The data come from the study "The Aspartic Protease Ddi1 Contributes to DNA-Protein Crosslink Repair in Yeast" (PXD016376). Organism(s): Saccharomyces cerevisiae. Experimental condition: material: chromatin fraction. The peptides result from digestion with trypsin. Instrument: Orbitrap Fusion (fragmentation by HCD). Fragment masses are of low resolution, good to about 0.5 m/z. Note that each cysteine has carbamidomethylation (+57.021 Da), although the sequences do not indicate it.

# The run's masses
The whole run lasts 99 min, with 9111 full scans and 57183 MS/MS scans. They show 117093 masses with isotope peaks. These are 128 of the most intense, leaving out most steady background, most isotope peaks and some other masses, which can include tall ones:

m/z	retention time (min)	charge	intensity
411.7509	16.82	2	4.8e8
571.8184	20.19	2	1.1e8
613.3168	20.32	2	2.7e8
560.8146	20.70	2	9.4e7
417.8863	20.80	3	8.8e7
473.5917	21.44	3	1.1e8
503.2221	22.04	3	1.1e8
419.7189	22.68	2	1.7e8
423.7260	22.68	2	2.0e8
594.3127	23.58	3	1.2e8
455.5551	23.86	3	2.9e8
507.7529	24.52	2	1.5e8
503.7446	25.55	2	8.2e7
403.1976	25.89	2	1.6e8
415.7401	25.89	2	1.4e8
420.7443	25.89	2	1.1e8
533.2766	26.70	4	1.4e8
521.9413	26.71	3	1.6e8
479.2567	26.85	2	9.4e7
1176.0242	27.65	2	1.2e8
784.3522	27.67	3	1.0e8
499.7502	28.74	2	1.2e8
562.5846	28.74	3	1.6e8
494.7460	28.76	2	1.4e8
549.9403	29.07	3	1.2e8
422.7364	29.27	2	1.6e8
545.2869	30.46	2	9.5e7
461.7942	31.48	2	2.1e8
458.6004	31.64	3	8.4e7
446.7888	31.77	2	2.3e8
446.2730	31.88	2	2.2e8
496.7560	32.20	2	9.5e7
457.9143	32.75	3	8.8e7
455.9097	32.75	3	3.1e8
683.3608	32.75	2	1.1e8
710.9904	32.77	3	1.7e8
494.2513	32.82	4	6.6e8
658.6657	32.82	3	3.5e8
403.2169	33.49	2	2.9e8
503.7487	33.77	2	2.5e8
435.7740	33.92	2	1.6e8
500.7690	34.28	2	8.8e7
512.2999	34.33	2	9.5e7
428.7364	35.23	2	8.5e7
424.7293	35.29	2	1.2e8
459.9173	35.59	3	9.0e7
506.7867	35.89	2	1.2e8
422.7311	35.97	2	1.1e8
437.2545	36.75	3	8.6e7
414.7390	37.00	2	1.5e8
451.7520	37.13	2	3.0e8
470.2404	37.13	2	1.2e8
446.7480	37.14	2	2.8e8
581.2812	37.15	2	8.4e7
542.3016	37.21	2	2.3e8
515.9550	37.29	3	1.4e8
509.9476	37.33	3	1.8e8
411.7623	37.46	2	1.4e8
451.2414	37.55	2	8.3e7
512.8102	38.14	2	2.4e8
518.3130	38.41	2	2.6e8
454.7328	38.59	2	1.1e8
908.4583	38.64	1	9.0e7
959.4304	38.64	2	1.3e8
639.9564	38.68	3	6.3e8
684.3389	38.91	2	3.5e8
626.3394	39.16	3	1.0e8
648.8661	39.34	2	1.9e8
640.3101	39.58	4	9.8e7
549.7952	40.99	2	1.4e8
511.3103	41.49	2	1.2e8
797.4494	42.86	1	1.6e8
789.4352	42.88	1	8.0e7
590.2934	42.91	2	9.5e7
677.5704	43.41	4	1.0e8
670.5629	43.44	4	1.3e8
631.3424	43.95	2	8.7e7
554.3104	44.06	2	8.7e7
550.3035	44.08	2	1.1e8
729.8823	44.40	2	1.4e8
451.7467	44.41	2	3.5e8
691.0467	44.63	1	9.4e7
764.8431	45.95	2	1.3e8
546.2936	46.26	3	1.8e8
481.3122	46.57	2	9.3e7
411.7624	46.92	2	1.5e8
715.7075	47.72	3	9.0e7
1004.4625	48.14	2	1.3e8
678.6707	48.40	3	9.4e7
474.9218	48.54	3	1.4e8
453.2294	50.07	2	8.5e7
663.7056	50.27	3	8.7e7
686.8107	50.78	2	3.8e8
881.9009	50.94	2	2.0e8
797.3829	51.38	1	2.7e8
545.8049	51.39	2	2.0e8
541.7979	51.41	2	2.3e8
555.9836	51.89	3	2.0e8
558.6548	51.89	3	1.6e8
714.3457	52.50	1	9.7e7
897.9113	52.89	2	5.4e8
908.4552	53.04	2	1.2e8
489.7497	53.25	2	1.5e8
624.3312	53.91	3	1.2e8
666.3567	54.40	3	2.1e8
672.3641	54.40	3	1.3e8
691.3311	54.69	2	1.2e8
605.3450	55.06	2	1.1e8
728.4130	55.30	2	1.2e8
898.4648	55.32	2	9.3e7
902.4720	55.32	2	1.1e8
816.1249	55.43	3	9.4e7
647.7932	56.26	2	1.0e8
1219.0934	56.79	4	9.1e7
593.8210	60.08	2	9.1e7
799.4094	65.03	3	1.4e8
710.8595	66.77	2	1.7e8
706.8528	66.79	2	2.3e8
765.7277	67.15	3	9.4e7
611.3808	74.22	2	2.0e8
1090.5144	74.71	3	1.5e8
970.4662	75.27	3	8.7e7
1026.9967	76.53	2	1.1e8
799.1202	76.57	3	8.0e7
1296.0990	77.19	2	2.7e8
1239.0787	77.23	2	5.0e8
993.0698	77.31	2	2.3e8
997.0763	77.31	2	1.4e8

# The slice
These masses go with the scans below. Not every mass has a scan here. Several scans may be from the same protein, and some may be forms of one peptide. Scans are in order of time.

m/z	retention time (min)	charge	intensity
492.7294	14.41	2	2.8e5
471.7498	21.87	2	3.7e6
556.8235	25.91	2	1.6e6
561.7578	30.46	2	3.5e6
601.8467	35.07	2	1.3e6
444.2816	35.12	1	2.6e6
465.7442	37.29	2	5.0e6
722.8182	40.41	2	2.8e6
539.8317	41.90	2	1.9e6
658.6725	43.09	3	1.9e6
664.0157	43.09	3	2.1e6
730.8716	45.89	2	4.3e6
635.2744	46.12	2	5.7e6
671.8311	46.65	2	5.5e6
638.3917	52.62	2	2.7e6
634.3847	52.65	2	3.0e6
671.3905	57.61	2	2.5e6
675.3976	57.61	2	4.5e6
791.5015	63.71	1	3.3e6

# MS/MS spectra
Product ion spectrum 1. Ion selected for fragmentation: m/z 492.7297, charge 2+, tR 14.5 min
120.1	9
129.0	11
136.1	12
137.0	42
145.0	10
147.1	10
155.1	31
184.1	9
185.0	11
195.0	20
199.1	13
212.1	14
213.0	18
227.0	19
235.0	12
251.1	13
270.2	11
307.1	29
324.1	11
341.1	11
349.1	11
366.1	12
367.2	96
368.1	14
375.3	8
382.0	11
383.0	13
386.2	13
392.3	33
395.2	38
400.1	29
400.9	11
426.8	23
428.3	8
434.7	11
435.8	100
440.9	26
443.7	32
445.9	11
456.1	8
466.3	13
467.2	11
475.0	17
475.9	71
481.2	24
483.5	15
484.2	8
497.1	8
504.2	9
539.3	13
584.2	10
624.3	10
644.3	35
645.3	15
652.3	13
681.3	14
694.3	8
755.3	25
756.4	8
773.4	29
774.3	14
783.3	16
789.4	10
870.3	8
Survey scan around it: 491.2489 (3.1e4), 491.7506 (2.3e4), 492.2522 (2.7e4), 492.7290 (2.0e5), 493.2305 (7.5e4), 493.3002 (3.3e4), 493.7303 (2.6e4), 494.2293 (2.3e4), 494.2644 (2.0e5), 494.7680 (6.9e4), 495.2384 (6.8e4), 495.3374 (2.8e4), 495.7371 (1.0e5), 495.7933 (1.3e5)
Possible peptides:
1) NPEYNPDK[Label:13C(6)15N(2)] (firm)
Annotation: 136.1 imm. Y, 137.0 y1-H2O, 155.1 y1, 184.1 a2, 195.0 b2-NH3, 212.1 b2, 270.2 y2, 324.1 b3-NH3, 341.1 b3, 349.1 y3-H2O, 367.2 y3, 368.1 y3 isotope, 435.8 y7++, 481.2 y4, 504.2 b4, 644.3 y5, 645.3 y5 isotope, 755.3 y6-H2O, 756.4 y6-H2O isotope, 773.4 y6, 774.3 y6 isotope, 870.3 y7

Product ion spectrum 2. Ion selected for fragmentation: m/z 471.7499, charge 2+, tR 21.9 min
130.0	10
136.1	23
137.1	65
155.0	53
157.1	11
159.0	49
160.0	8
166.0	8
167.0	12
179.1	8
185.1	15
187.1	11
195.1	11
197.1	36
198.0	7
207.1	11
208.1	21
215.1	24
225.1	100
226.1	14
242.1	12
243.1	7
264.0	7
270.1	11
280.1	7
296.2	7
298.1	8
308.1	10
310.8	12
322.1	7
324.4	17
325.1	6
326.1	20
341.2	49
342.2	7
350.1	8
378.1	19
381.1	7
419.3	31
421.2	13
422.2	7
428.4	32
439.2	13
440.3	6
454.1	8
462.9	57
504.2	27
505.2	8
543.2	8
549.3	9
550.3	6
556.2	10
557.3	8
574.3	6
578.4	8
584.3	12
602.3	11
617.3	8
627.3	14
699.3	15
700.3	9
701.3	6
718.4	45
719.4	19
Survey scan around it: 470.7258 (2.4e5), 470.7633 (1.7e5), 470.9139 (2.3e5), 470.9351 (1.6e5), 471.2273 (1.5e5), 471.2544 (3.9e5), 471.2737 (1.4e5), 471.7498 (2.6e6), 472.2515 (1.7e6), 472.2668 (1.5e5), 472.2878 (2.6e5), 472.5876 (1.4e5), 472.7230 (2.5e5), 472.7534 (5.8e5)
Possible peptides:
1) SHTIYWK[Label:13C(6)15N(2)] (firm)
Annotation: 136.1 imm. Y, 137.1 y1-H2O, 155.0 y1, 159.0 imm. W, 197.1 a2, 207.1 b2-H2O, 225.1 b2, 298.1 a3, 308.1 b3-H2O, 326.1 b3, 341.2 y2, 421.2 b4-H2O, 428.4 y6++, 439.2 b4, 462.9 precursor-H2O++, 504.2 y3, 505.2 y3 isotope, 574.3 a5, 584.3 b5-H2O, 602.3 b5, 617.3 y4, 718.4 y5, 719.4 y5 isotope

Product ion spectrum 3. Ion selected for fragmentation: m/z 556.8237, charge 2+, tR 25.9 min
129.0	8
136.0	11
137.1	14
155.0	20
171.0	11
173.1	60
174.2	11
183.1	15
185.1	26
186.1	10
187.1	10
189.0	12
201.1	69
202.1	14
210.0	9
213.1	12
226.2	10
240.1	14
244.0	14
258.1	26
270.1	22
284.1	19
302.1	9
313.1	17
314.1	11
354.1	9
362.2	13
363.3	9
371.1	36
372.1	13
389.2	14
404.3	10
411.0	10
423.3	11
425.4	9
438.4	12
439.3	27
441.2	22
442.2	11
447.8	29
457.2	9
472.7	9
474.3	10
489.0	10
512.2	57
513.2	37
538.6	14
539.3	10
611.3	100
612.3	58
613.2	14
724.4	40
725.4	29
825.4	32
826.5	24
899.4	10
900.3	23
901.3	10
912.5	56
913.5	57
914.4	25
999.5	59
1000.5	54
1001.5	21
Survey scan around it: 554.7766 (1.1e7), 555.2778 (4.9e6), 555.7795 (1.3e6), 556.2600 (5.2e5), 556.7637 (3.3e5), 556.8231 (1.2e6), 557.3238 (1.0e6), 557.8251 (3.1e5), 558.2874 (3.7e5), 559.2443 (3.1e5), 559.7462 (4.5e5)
Possible peptides:
1) ISSTIVAQSAK[Label:13C(6)15N(2)] (firm)
Annotation: 137.1 y1-H2O, 155.0 y1, 173.1 a2, 183.1 b2-H2O, 201.1 b2, 226.2 y2, 270.1 b3-H2O, 313.1 y3, 371.1 b4-H2O, 389.2 b4, 441.2 y4, 474.3 a5, 512.2 y5, 611.3 y6, 724.4 y7, 825.4 y8, 912.5 y9, 999.5 y10

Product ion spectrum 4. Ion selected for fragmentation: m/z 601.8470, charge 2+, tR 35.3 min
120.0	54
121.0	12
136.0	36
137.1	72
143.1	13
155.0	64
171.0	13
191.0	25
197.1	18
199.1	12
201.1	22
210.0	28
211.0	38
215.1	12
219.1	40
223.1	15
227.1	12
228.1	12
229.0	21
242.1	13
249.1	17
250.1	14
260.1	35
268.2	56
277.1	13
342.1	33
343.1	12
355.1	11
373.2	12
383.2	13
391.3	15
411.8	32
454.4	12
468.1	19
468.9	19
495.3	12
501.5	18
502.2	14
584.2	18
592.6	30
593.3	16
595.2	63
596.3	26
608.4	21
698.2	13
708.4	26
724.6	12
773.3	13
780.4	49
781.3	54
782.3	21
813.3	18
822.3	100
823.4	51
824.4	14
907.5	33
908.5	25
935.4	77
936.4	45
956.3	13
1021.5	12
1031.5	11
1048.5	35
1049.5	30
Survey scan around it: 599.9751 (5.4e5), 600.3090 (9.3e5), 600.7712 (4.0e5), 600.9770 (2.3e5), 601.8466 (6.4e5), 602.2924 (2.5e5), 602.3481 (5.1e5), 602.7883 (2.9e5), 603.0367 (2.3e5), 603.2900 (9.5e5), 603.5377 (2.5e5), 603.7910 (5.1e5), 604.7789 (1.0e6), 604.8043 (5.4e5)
Possible peptides:
1) R[Label:13C(6)15N(4)]SEPDLNILK[Label:13C(6)15N(2)] (firm)
Annotation: 137.1 y1-H2O, 155.0 y1, 268.2 y2, 355.1 a3, 383.2 b3, 411.8 b7++, 495.3 y4, 592.6 precursor-H2O++, 595.2 b5, 596.3 b5 isotope, 608.4 y5, 708.4 b6, 822.3 b7, 823.4 b7 isotope, 935.4 b8, 936.4 b8 isotope, 1031.5 b9-NH3, 1048.5 b9

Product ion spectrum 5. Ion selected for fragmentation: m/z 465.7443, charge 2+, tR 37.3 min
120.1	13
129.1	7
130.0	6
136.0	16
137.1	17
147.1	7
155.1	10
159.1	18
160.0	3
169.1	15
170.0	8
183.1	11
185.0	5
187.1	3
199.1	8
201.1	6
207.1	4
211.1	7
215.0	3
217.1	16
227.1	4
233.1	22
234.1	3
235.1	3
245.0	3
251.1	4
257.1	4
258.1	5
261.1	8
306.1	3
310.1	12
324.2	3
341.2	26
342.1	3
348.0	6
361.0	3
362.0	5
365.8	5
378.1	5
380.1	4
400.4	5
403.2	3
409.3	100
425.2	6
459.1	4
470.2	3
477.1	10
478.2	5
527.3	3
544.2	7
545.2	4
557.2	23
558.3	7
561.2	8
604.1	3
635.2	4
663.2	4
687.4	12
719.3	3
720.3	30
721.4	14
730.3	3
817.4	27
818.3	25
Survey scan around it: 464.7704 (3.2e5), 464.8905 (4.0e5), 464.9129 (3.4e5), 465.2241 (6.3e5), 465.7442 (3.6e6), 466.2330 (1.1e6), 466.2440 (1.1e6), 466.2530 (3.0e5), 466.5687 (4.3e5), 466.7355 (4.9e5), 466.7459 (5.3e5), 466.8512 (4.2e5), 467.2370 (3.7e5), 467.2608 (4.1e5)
Possible peptides:
1) LPYSEWK[Label:13C(6)15N(2)] (firm)
Annotation: 136.0 imm. Y, 137.1 y1-H2O, 155.1 y1, 159.1 imm. W, 183.1 a2, 211.1 b2, 324.2 y2-NH3, 341.2 y2, 409.3 y6++, 470.2 y3, 557.2 y4, 558.3 y4 isotope, 720.3 y5, 721.4 y5 isotope, 817.4 y6

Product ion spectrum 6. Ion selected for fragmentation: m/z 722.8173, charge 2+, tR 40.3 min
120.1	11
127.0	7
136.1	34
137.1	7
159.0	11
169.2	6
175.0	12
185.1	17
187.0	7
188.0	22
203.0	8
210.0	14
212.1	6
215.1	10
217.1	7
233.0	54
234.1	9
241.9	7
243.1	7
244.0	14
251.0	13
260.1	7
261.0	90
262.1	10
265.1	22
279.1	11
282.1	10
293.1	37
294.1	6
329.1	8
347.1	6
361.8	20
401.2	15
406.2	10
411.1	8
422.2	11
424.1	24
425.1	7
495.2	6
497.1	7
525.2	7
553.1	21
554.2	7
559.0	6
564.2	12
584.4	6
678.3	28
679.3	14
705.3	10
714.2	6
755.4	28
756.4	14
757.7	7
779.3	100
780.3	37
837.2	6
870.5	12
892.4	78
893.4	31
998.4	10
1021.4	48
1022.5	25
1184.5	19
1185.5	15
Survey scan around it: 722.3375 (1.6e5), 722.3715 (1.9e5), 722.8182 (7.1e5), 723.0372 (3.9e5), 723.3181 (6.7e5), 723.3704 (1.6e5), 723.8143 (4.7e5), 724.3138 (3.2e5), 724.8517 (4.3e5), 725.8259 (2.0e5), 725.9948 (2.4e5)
Possible peptides:
1) MEYEITNYSER[Label:13C(6)15N(4)] (firm)
Annotation: 136.1 imm. Y, 185.1 y1, 233.0 a2, 243.1 b2-H2O, 244.0 b2-NH3, 261.0 b2, 401.2 y3, 406.2 b3-H2O, 424.1 b3, 425.1 b3 isotope, 525.2 a4, 553.1 b4, 554.2 b4 isotope, 564.2 y4, 678.3 y5, 679.3 y5 isotope, 779.3 y6, 780.3 y6 isotope, 892.4 y7, 893.4 y7 isotope, 1021.4 y8, 1022.5 y8 isotope, 1184.5 y9, 1185.5 y9 isotope

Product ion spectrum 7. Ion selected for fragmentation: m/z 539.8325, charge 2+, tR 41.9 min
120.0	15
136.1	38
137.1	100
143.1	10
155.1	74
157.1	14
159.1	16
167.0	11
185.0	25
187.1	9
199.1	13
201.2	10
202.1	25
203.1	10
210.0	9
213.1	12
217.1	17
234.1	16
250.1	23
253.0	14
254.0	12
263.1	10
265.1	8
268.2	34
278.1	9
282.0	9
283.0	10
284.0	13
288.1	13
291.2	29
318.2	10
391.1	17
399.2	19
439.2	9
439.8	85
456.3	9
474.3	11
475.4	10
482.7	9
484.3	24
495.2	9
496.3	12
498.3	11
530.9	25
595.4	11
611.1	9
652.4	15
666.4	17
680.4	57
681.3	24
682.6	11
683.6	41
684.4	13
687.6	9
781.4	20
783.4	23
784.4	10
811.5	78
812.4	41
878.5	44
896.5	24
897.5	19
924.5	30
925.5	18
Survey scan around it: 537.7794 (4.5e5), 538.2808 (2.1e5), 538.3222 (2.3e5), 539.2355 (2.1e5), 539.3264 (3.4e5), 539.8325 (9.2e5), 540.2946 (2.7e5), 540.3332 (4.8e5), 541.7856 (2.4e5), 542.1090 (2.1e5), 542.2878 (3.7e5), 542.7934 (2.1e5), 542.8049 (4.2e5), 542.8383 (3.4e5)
Possible peptides:
1) R[Label:13C(6)15N(4)]IGFPVMIK[Label:13C(6)15N(2)] (firm)
Annotation: 120.0 imm. F, 137.1 y1-H2O, 155.1 y1, 268.2 y2, 399.2 y3, 484.3 b4, 498.3 y4, 530.9 precursor-H2O++, 595.4 y5, 652.4 a6, 680.4 b6, 681.3 b6 isotope, 811.5 b7, 812.4 b7 isotope, 924.5 b8, 925.5 b8 isotope

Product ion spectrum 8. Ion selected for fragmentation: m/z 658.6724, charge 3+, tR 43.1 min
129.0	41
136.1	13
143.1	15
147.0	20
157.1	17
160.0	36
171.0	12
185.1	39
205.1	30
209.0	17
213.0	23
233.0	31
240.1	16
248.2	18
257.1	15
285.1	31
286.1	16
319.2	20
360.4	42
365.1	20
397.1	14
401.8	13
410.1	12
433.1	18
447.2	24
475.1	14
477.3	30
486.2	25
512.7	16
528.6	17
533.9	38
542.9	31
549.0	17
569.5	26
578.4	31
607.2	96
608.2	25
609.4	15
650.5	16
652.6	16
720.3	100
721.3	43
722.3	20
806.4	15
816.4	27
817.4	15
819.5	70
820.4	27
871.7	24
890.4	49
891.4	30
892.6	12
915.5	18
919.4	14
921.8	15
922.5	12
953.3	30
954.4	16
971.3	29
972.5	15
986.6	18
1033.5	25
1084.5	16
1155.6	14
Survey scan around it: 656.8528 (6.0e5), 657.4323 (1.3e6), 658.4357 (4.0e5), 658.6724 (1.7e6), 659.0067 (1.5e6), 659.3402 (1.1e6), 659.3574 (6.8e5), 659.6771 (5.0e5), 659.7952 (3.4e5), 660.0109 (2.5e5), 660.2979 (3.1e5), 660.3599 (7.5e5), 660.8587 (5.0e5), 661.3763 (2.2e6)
Possible peptides:
1) MTAEKPDPTLAVICGAATK (firm)
Annotation: 129.0 y1-H2O, 147.0 y1, 160.0 y3++, 205.1 a2, 233.0 b2, 248.2 y2, 319.2 y3, 433.1 b4, 447.2 y5, 477.3 b9-H2O++, 486.2 b9++, 533.9 b10-H2O++, 542.9 b10++, 578.4 b11++, 607.2 y6, 608.2 y6 isotope, 652.6 precursor-H2O+++, 720.3 y7, 721.3 y7 isotope, 819.5 y8, 820.4 y8 isotope, 871.7 y17++, 890.4 y9, 891.4 y9 isotope, 922.5 y18++, 971.3 b9, 972.5 b9 isotope, 1084.5 b10, 1155.6 b11

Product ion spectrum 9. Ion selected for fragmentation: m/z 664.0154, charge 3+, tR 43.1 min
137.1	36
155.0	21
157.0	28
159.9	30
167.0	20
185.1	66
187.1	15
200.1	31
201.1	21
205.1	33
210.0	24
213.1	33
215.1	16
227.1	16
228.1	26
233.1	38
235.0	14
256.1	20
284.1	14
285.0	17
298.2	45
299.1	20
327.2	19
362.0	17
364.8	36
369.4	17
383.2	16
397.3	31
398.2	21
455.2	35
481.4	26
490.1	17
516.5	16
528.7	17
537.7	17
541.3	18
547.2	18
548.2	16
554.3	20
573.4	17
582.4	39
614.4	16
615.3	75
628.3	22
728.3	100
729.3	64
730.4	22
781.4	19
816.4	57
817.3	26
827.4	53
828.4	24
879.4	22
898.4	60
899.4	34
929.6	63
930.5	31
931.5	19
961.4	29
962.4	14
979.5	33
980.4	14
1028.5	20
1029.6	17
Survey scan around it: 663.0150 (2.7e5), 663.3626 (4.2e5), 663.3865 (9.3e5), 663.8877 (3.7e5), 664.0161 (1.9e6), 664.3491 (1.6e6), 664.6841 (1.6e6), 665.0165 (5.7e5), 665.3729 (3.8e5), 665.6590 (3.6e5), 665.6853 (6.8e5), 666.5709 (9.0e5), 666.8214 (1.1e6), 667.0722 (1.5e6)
Possible peptides:
1) MTAEK[Label:13C(6)15N(2)]PDPTLAVICGAATK[Label:13C(6)15N(2)] (firm)
Annotation: 137.1 y1-H2O, 155.0 y1, 205.1 a2, 215.1 b2-H2O, 228.1 y5++, 233.1 b2, 256.1 y2, 285.0 b5++, 327.2 y3, 364.8 y7++, 398.2 y4, 455.2 y5, 481.4 b9-H2O++, 490.1 b9++, 537.7 b10-H2O++, 547.2 b10++, 573.4 b11-H2O++, 582.4 b11++, 615.3 y6, 728.3 y7, 781.4 b7, 827.4 y8, 828.4 y8 isotope, 879.4 y17++, 898.4 y9, 899.4 y9 isotope, 961.4 b9-H2O, 962.4 b9-H2O isotope, 979.5 b9, 980.4 b9 isotope

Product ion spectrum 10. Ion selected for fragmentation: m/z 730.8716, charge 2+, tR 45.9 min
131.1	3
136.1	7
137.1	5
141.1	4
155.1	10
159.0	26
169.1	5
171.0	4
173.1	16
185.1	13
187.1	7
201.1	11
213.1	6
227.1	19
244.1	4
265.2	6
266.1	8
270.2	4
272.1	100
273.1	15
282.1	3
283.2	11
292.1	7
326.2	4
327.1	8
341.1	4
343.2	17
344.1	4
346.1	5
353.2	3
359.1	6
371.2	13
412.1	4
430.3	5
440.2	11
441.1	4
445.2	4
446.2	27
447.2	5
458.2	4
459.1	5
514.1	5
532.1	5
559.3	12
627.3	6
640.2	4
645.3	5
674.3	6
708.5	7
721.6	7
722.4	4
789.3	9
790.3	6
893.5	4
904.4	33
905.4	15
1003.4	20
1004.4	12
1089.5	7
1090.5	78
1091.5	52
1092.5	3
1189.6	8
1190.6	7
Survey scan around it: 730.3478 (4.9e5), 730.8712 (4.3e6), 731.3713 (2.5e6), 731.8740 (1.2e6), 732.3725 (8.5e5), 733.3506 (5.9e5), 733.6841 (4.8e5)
Possible peptides:
1) TGLVSVDDDIYQK[Label:13C(6)15N(2)] (firm)
Annotation: 131.1 a2, 136.1 imm. Y, 141.1 b2-H2O, 155.1 y1, 159.0 b2, 244.1 a3, 265.2 y2-H2O, 266.1 y2-NH3, 272.1 b3, 283.2 y2, 343.2 a4, 353.2 b4-H2O, 371.2 b4, 430.3 a5, 440.2 b5-H2O, 441.1 b5-H2O isotope, 446.2 y3, 447.2 y3 isotope, 458.2 b5, 559.3 y4, 674.3 y5, 789.3 y6, 904.4 y7, 905.4 y7 isotope, 1003.4 y8, 1004.4 y8 isotope, 1090.5 y9, 1091.5 y9 isotope, 1189.6 y10, 1190.6 y10 isotope

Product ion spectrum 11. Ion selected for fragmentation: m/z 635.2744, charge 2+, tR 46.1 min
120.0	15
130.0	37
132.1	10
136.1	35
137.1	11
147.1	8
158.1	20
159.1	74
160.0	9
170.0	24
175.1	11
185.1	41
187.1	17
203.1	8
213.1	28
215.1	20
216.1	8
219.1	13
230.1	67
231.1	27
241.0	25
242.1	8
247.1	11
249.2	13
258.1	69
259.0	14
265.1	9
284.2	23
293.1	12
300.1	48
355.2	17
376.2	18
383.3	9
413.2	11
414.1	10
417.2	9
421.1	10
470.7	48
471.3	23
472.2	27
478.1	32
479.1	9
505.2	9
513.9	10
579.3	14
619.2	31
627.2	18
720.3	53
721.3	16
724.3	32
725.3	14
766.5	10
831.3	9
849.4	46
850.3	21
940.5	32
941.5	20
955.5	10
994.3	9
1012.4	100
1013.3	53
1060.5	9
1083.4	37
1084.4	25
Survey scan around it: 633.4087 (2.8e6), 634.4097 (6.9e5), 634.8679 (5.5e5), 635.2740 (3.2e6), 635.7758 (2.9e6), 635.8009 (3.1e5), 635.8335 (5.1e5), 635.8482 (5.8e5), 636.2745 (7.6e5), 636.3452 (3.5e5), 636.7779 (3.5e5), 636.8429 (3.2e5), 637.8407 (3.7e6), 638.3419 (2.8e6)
Possible peptides:
1) WAYETFGDDR[Label:13C(6)15N(4)] (firm)
Annotation: 120.0 imm. F, 136.1 imm. Y, 185.1 y1, 230.1 a2, 258.1 b2, 300.1 y2, 421.1 b3, 472.2 y4, 619.2 y5, 720.3 y6, 721.3 y6 isotope, 831.3 y7-H2O, 849.4 y7, 850.3 y7 isotope, 994.3 y8-H2O, 1012.4 y8, 1013.3 y8 isotope, 1083.4 y9, 1084.4 y9 isotope

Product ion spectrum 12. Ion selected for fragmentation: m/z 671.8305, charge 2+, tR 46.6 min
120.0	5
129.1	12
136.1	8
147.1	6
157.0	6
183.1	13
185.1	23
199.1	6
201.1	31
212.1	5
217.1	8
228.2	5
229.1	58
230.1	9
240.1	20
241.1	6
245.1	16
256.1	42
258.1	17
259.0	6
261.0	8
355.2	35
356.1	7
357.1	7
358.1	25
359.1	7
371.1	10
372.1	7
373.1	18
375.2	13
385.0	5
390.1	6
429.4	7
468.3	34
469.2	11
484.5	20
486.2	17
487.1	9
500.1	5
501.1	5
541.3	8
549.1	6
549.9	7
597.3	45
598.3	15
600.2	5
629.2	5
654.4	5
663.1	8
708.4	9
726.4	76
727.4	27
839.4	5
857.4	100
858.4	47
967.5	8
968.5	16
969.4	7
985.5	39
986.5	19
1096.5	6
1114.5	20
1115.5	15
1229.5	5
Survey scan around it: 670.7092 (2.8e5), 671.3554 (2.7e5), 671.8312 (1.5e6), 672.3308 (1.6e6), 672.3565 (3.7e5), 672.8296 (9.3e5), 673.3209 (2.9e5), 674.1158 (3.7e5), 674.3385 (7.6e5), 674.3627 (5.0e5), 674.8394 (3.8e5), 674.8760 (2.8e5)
Possible peptides:
1) LDEQMEELVAR[Label:13C(6)15N(4)] (firm)
Annotation: 185.1 y1, 201.1 a2, 212.1 b2-NH3, 229.1 b2, 256.1 y2, 355.2 y3, 356.1 y3 isotope, 358.1 b3, 359.1 b3 isotope, 429.4 y7++, 468.3 y4, 486.2 b4, 597.3 y5, 598.3 y5 isotope, 600.2 b5-NH3, 663.1 precursor-H2O++, 708.4 y6-H2O, 726.4 y6, 727.4 y6 isotope, 839.4 y7-H2O, 857.4 y7, 858.4 y7 isotope, 967.5 y8-H2O, 968.5 y8-NH3, 969.4 y8-NH3 isotope, 985.5 y8, 986.5 y8 isotope, 1096.5 y9-H2O, 1114.5 y9, 1115.5 y9 isotope, 1229.5 y10

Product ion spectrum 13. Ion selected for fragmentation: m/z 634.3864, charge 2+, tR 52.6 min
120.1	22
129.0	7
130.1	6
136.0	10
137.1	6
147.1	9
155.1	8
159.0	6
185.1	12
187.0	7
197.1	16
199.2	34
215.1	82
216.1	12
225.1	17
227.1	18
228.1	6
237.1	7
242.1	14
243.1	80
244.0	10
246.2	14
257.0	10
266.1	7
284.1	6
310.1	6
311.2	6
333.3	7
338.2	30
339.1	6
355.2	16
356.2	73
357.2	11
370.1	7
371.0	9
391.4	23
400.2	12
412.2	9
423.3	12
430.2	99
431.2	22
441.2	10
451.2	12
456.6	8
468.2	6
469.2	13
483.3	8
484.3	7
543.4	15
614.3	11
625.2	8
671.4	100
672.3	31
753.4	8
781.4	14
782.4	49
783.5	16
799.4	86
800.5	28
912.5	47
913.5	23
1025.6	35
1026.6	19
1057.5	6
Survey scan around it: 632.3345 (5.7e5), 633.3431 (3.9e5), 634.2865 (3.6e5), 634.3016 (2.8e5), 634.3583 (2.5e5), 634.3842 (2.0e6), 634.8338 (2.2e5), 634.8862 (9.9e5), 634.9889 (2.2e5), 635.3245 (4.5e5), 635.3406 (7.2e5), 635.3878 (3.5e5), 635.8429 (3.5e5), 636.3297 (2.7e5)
Possible peptides:
1) EILIQGALPSVK (firm)
Annotation: 129.0 y1-H2O, 147.1 y1, 215.1 a2, 225.1 b2-H2O, 243.1 b2, 246.2 y2, 333.3 y3, 338.2 b3-H2O, 356.2 b3, 357.2 b3 isotope, 400.2 y8++, 412.2 y4-H2O, 430.2 y4, 431.2 y4 isotope, 441.2 a4, 451.2 b4-H2O, 469.2 b4, 543.4 y5, 614.3 y6, 625.2 precursor-H2O++, 671.4 y7, 672.3 y7 isotope, 781.4 y8-H2O, 782.4 y8-NH3, 783.5 y8-NH3 isotope, 799.4 y8, 800.5 y8 isotope, 912.5 y9, 913.5 y9 isotope, 1025.6 y10, 1026.6 y10 isotope

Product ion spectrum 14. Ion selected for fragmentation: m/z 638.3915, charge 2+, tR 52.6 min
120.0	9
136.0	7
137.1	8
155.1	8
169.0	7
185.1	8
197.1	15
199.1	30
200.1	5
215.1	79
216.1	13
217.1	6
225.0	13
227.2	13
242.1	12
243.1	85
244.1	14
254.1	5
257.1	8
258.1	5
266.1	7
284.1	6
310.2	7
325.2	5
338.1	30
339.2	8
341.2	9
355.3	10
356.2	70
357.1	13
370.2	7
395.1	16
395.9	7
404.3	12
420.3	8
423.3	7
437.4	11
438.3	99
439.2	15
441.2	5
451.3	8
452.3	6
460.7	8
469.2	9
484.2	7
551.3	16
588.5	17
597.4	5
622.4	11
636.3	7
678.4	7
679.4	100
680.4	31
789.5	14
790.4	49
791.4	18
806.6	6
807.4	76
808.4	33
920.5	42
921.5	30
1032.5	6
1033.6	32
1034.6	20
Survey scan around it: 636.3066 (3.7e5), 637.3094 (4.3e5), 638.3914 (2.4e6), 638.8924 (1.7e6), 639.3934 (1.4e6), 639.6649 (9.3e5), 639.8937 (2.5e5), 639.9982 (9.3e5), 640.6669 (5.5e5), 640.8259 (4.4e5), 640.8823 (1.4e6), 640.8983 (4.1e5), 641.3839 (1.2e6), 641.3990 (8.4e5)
Relative to scan 13, the neutral mass is about 8.01 Da heavier. Recurring here: that scan's b2, b3 and b4. Shifted by that mass: that scan's y1 to 155.1, y2 to 254.1, y3 to 341.2, y4 to 438.3, y5 to 551.3.
Possible peptides:
1) EILIQGALPSVK[Label:13C(6)15N(2)] (firm)
Annotation: 137.1 y1-H2O, 155.1 y1, 215.1 a2, 225.0 b2-H2O, 243.1 b2, 254.1 y2, 338.1 b3-H2O, 341.2 y3, 356.2 b3, 357.1 b3 isotope, 404.3 y8++, 420.3 y4-H2O, 438.3 y4, 439.2 y4 isotope, 441.2 a4, 451.3 b4-H2O, 460.7 y9++, 469.2 b4, 551.3 y5, 597.4 b5, 622.4 y6, 636.3 b6-H2O, 679.4 y7, 680.4 y7 isotope, 789.5 y8-H2O, 790.4 y8-NH3, 791.4 y8-NH3 isotope, 807.4 y8, 808.4 y8 isotope, 920.5 y9, 921.5 y9 isotope, 1033.6 y10, 1034.6 y10 isotope

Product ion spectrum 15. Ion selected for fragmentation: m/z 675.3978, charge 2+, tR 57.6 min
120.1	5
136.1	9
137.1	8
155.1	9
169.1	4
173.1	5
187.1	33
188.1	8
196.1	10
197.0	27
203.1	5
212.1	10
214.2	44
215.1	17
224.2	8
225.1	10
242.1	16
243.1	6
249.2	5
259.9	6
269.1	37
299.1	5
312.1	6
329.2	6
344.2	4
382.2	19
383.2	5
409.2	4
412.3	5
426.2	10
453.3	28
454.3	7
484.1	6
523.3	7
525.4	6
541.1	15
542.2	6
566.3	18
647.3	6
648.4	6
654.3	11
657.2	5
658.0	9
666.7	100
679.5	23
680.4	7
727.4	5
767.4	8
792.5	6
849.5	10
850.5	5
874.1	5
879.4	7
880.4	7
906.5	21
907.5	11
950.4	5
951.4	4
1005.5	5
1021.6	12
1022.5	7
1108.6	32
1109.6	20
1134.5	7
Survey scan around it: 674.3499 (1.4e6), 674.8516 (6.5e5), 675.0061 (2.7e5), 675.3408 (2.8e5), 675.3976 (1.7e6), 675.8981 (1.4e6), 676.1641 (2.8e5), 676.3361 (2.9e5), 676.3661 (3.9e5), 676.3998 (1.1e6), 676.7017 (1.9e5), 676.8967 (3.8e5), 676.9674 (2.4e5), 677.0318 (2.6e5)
Possible peptides:
1) QLSDGGLLIAIGGK[Label:13C(6)15N(2)] (firm)
Annotation: 155.1 y1, 212.1 y2, 214.2 a2, 224.2 b2-H2O, 225.1 b2-NH3, 242.1 b2, 269.1 y3, 312.1 b3-NH3, 329.2 b3, 382.2 y4, 383.2 y4 isotope, 426.2 b4-H2O, 453.3 y5, 454.3 y5 isotope, 484.1 b5-NH3, 541.1 b6-NH3, 542.2 b6-NH3 isotope, 566.3 y6, 654.3 b7-NH3, 666.7 precursor-H2O++, 679.5 y7, 680.4 y7 isotope, 767.4 b8-NH3, 792.5 y8, 849.5 y9, 850.5 y9 isotope, 879.4 b9-H2O, 880.4 b9-NH3, 906.5 y10, 907.5 y10 isotope, 950.4 b10-H2O, 1021.6 y11, 1022.5 y11 isotope, 1108.6 y12, 1109.6 y12 isotope

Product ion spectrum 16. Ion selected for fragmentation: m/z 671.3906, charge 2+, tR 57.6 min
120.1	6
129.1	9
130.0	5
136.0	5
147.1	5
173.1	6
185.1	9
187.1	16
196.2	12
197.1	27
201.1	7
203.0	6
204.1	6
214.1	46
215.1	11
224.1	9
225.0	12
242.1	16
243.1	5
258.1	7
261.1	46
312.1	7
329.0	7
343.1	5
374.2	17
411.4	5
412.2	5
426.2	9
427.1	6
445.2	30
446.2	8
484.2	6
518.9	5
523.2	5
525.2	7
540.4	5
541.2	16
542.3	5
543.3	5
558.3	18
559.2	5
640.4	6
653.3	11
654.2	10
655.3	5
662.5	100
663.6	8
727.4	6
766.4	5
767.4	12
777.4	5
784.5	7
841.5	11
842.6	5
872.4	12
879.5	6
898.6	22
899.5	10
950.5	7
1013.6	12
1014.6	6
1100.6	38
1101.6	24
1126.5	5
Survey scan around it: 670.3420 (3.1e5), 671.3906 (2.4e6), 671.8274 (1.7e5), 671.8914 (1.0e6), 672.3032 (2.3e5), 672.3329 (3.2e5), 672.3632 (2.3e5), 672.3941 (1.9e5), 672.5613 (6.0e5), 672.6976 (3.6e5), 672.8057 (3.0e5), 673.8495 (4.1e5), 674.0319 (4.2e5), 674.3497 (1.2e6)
Relative to scan 15, the neutral mass is about 8.01 Da lighter. The peaks in common include scan 15's b2 and b3. Shifted by that mass: that scan's y1 to 147.1, y2 to 204.1, y3 to 261.1, y4 to 374.2, y5 to 445.2.
Possible peptides:
1) QLSDGGLLIAIGGK (firm)
Annotation: 129.1 y1-H2O, 147.1 y1, 187.1 y2-NH3, 204.1 y2, 214.1 a2, 224.1 b2-H2O, 225.0 b2-NH3, 242.1 b2, 261.1 y3, 312.1 b3-NH3, 329.0 b3, 374.2 y4, 426.2 b4-H2O, 445.2 y5, 446.2 y5 isotope, 484.2 b5-NH3, 541.2 b6-NH3, 542.3 b6-NH3 isotope, 558.3 y6, 559.2 y6 isotope, 653.3 b7-H2O, 662.5 precursor-H2O++, 766.4 b8-H2O, 767.4 b8-NH3, 841.5 y9, 842.6 y9 isotope, 879.5 b9-H2O, 898.6 y10, 899.5 y10 isotope, 950.5 b10-H2O, 1013.6 y11, 1014.6 y11 isotope, 1100.6 y12, 1101.6 y12 isotope

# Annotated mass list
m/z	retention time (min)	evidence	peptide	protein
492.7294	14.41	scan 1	NPEYNPDK[Label:13C(6)15N(2)]	ACC1
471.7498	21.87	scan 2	SHTIYWK[Label:13C(6)15N(2)]	ACC1
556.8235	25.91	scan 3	ISSTIVAQSAK[Label:13C(6)15N(2)]	ACC1 (or a close relative)
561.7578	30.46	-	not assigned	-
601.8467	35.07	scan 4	R[Label:13C(6)15N(4)]SEPDLNILK[Label:13C(6)15N(2)]	ACC1
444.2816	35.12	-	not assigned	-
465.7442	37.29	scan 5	LPYSEWK[Label:13C(6)15N(2)]	ACC1
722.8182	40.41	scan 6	MEYEITNYSER[Label:13C(6)15N(4)]	ACC1
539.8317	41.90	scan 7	R[Label:13C(6)15N(4)]IGFPVMIK[Label:13C(6)15N(2)]	ACC1
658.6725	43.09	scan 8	MTAEKPDPTLAVICGAATK	ACC1
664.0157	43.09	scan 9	MTAEK[Label:13C(6)15N(2)]PDPTLAVICGAATK[Label:13C(6)15N(2)]	ACC1
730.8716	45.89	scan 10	TGLVSVDDDIYQK[Label:13C(6)15N(2)]	ACC1
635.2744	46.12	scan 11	WAYETFGDDR[Label:13C(6)15N(4)]	ACC1
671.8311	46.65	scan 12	LDEQMEELVAR[Label:13C(6)15N(4)]	ACC1
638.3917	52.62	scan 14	EILIQGALPSVK[Label:13C(6)15N(2)]	ACC1
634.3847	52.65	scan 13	EILIQGALPSVK	ACC1
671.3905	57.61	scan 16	QLSDGGLLIAIGGK	ACC1
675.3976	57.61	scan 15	QLSDGGLLIAIGGK[Label:13C(6)15N(2)]	ACC1
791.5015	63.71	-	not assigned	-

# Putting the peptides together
- Scans 1, 2, 3, 4, 5, 6, 7, 8, 9, 10, 11, 12, 13, 14, 15 and 16: 13 peptides of Acetyl-CoA carboxylase (ACC1, Q00955). These scans cover residues 14-24, 81-90, 187-197, 217-229, 244-252, 570-588, 657-677, 838-844, 858-868, 891-898, 1027-1038 and 1064-1073 of its 2233 residues. 1 of the peptides could also come from a close relative.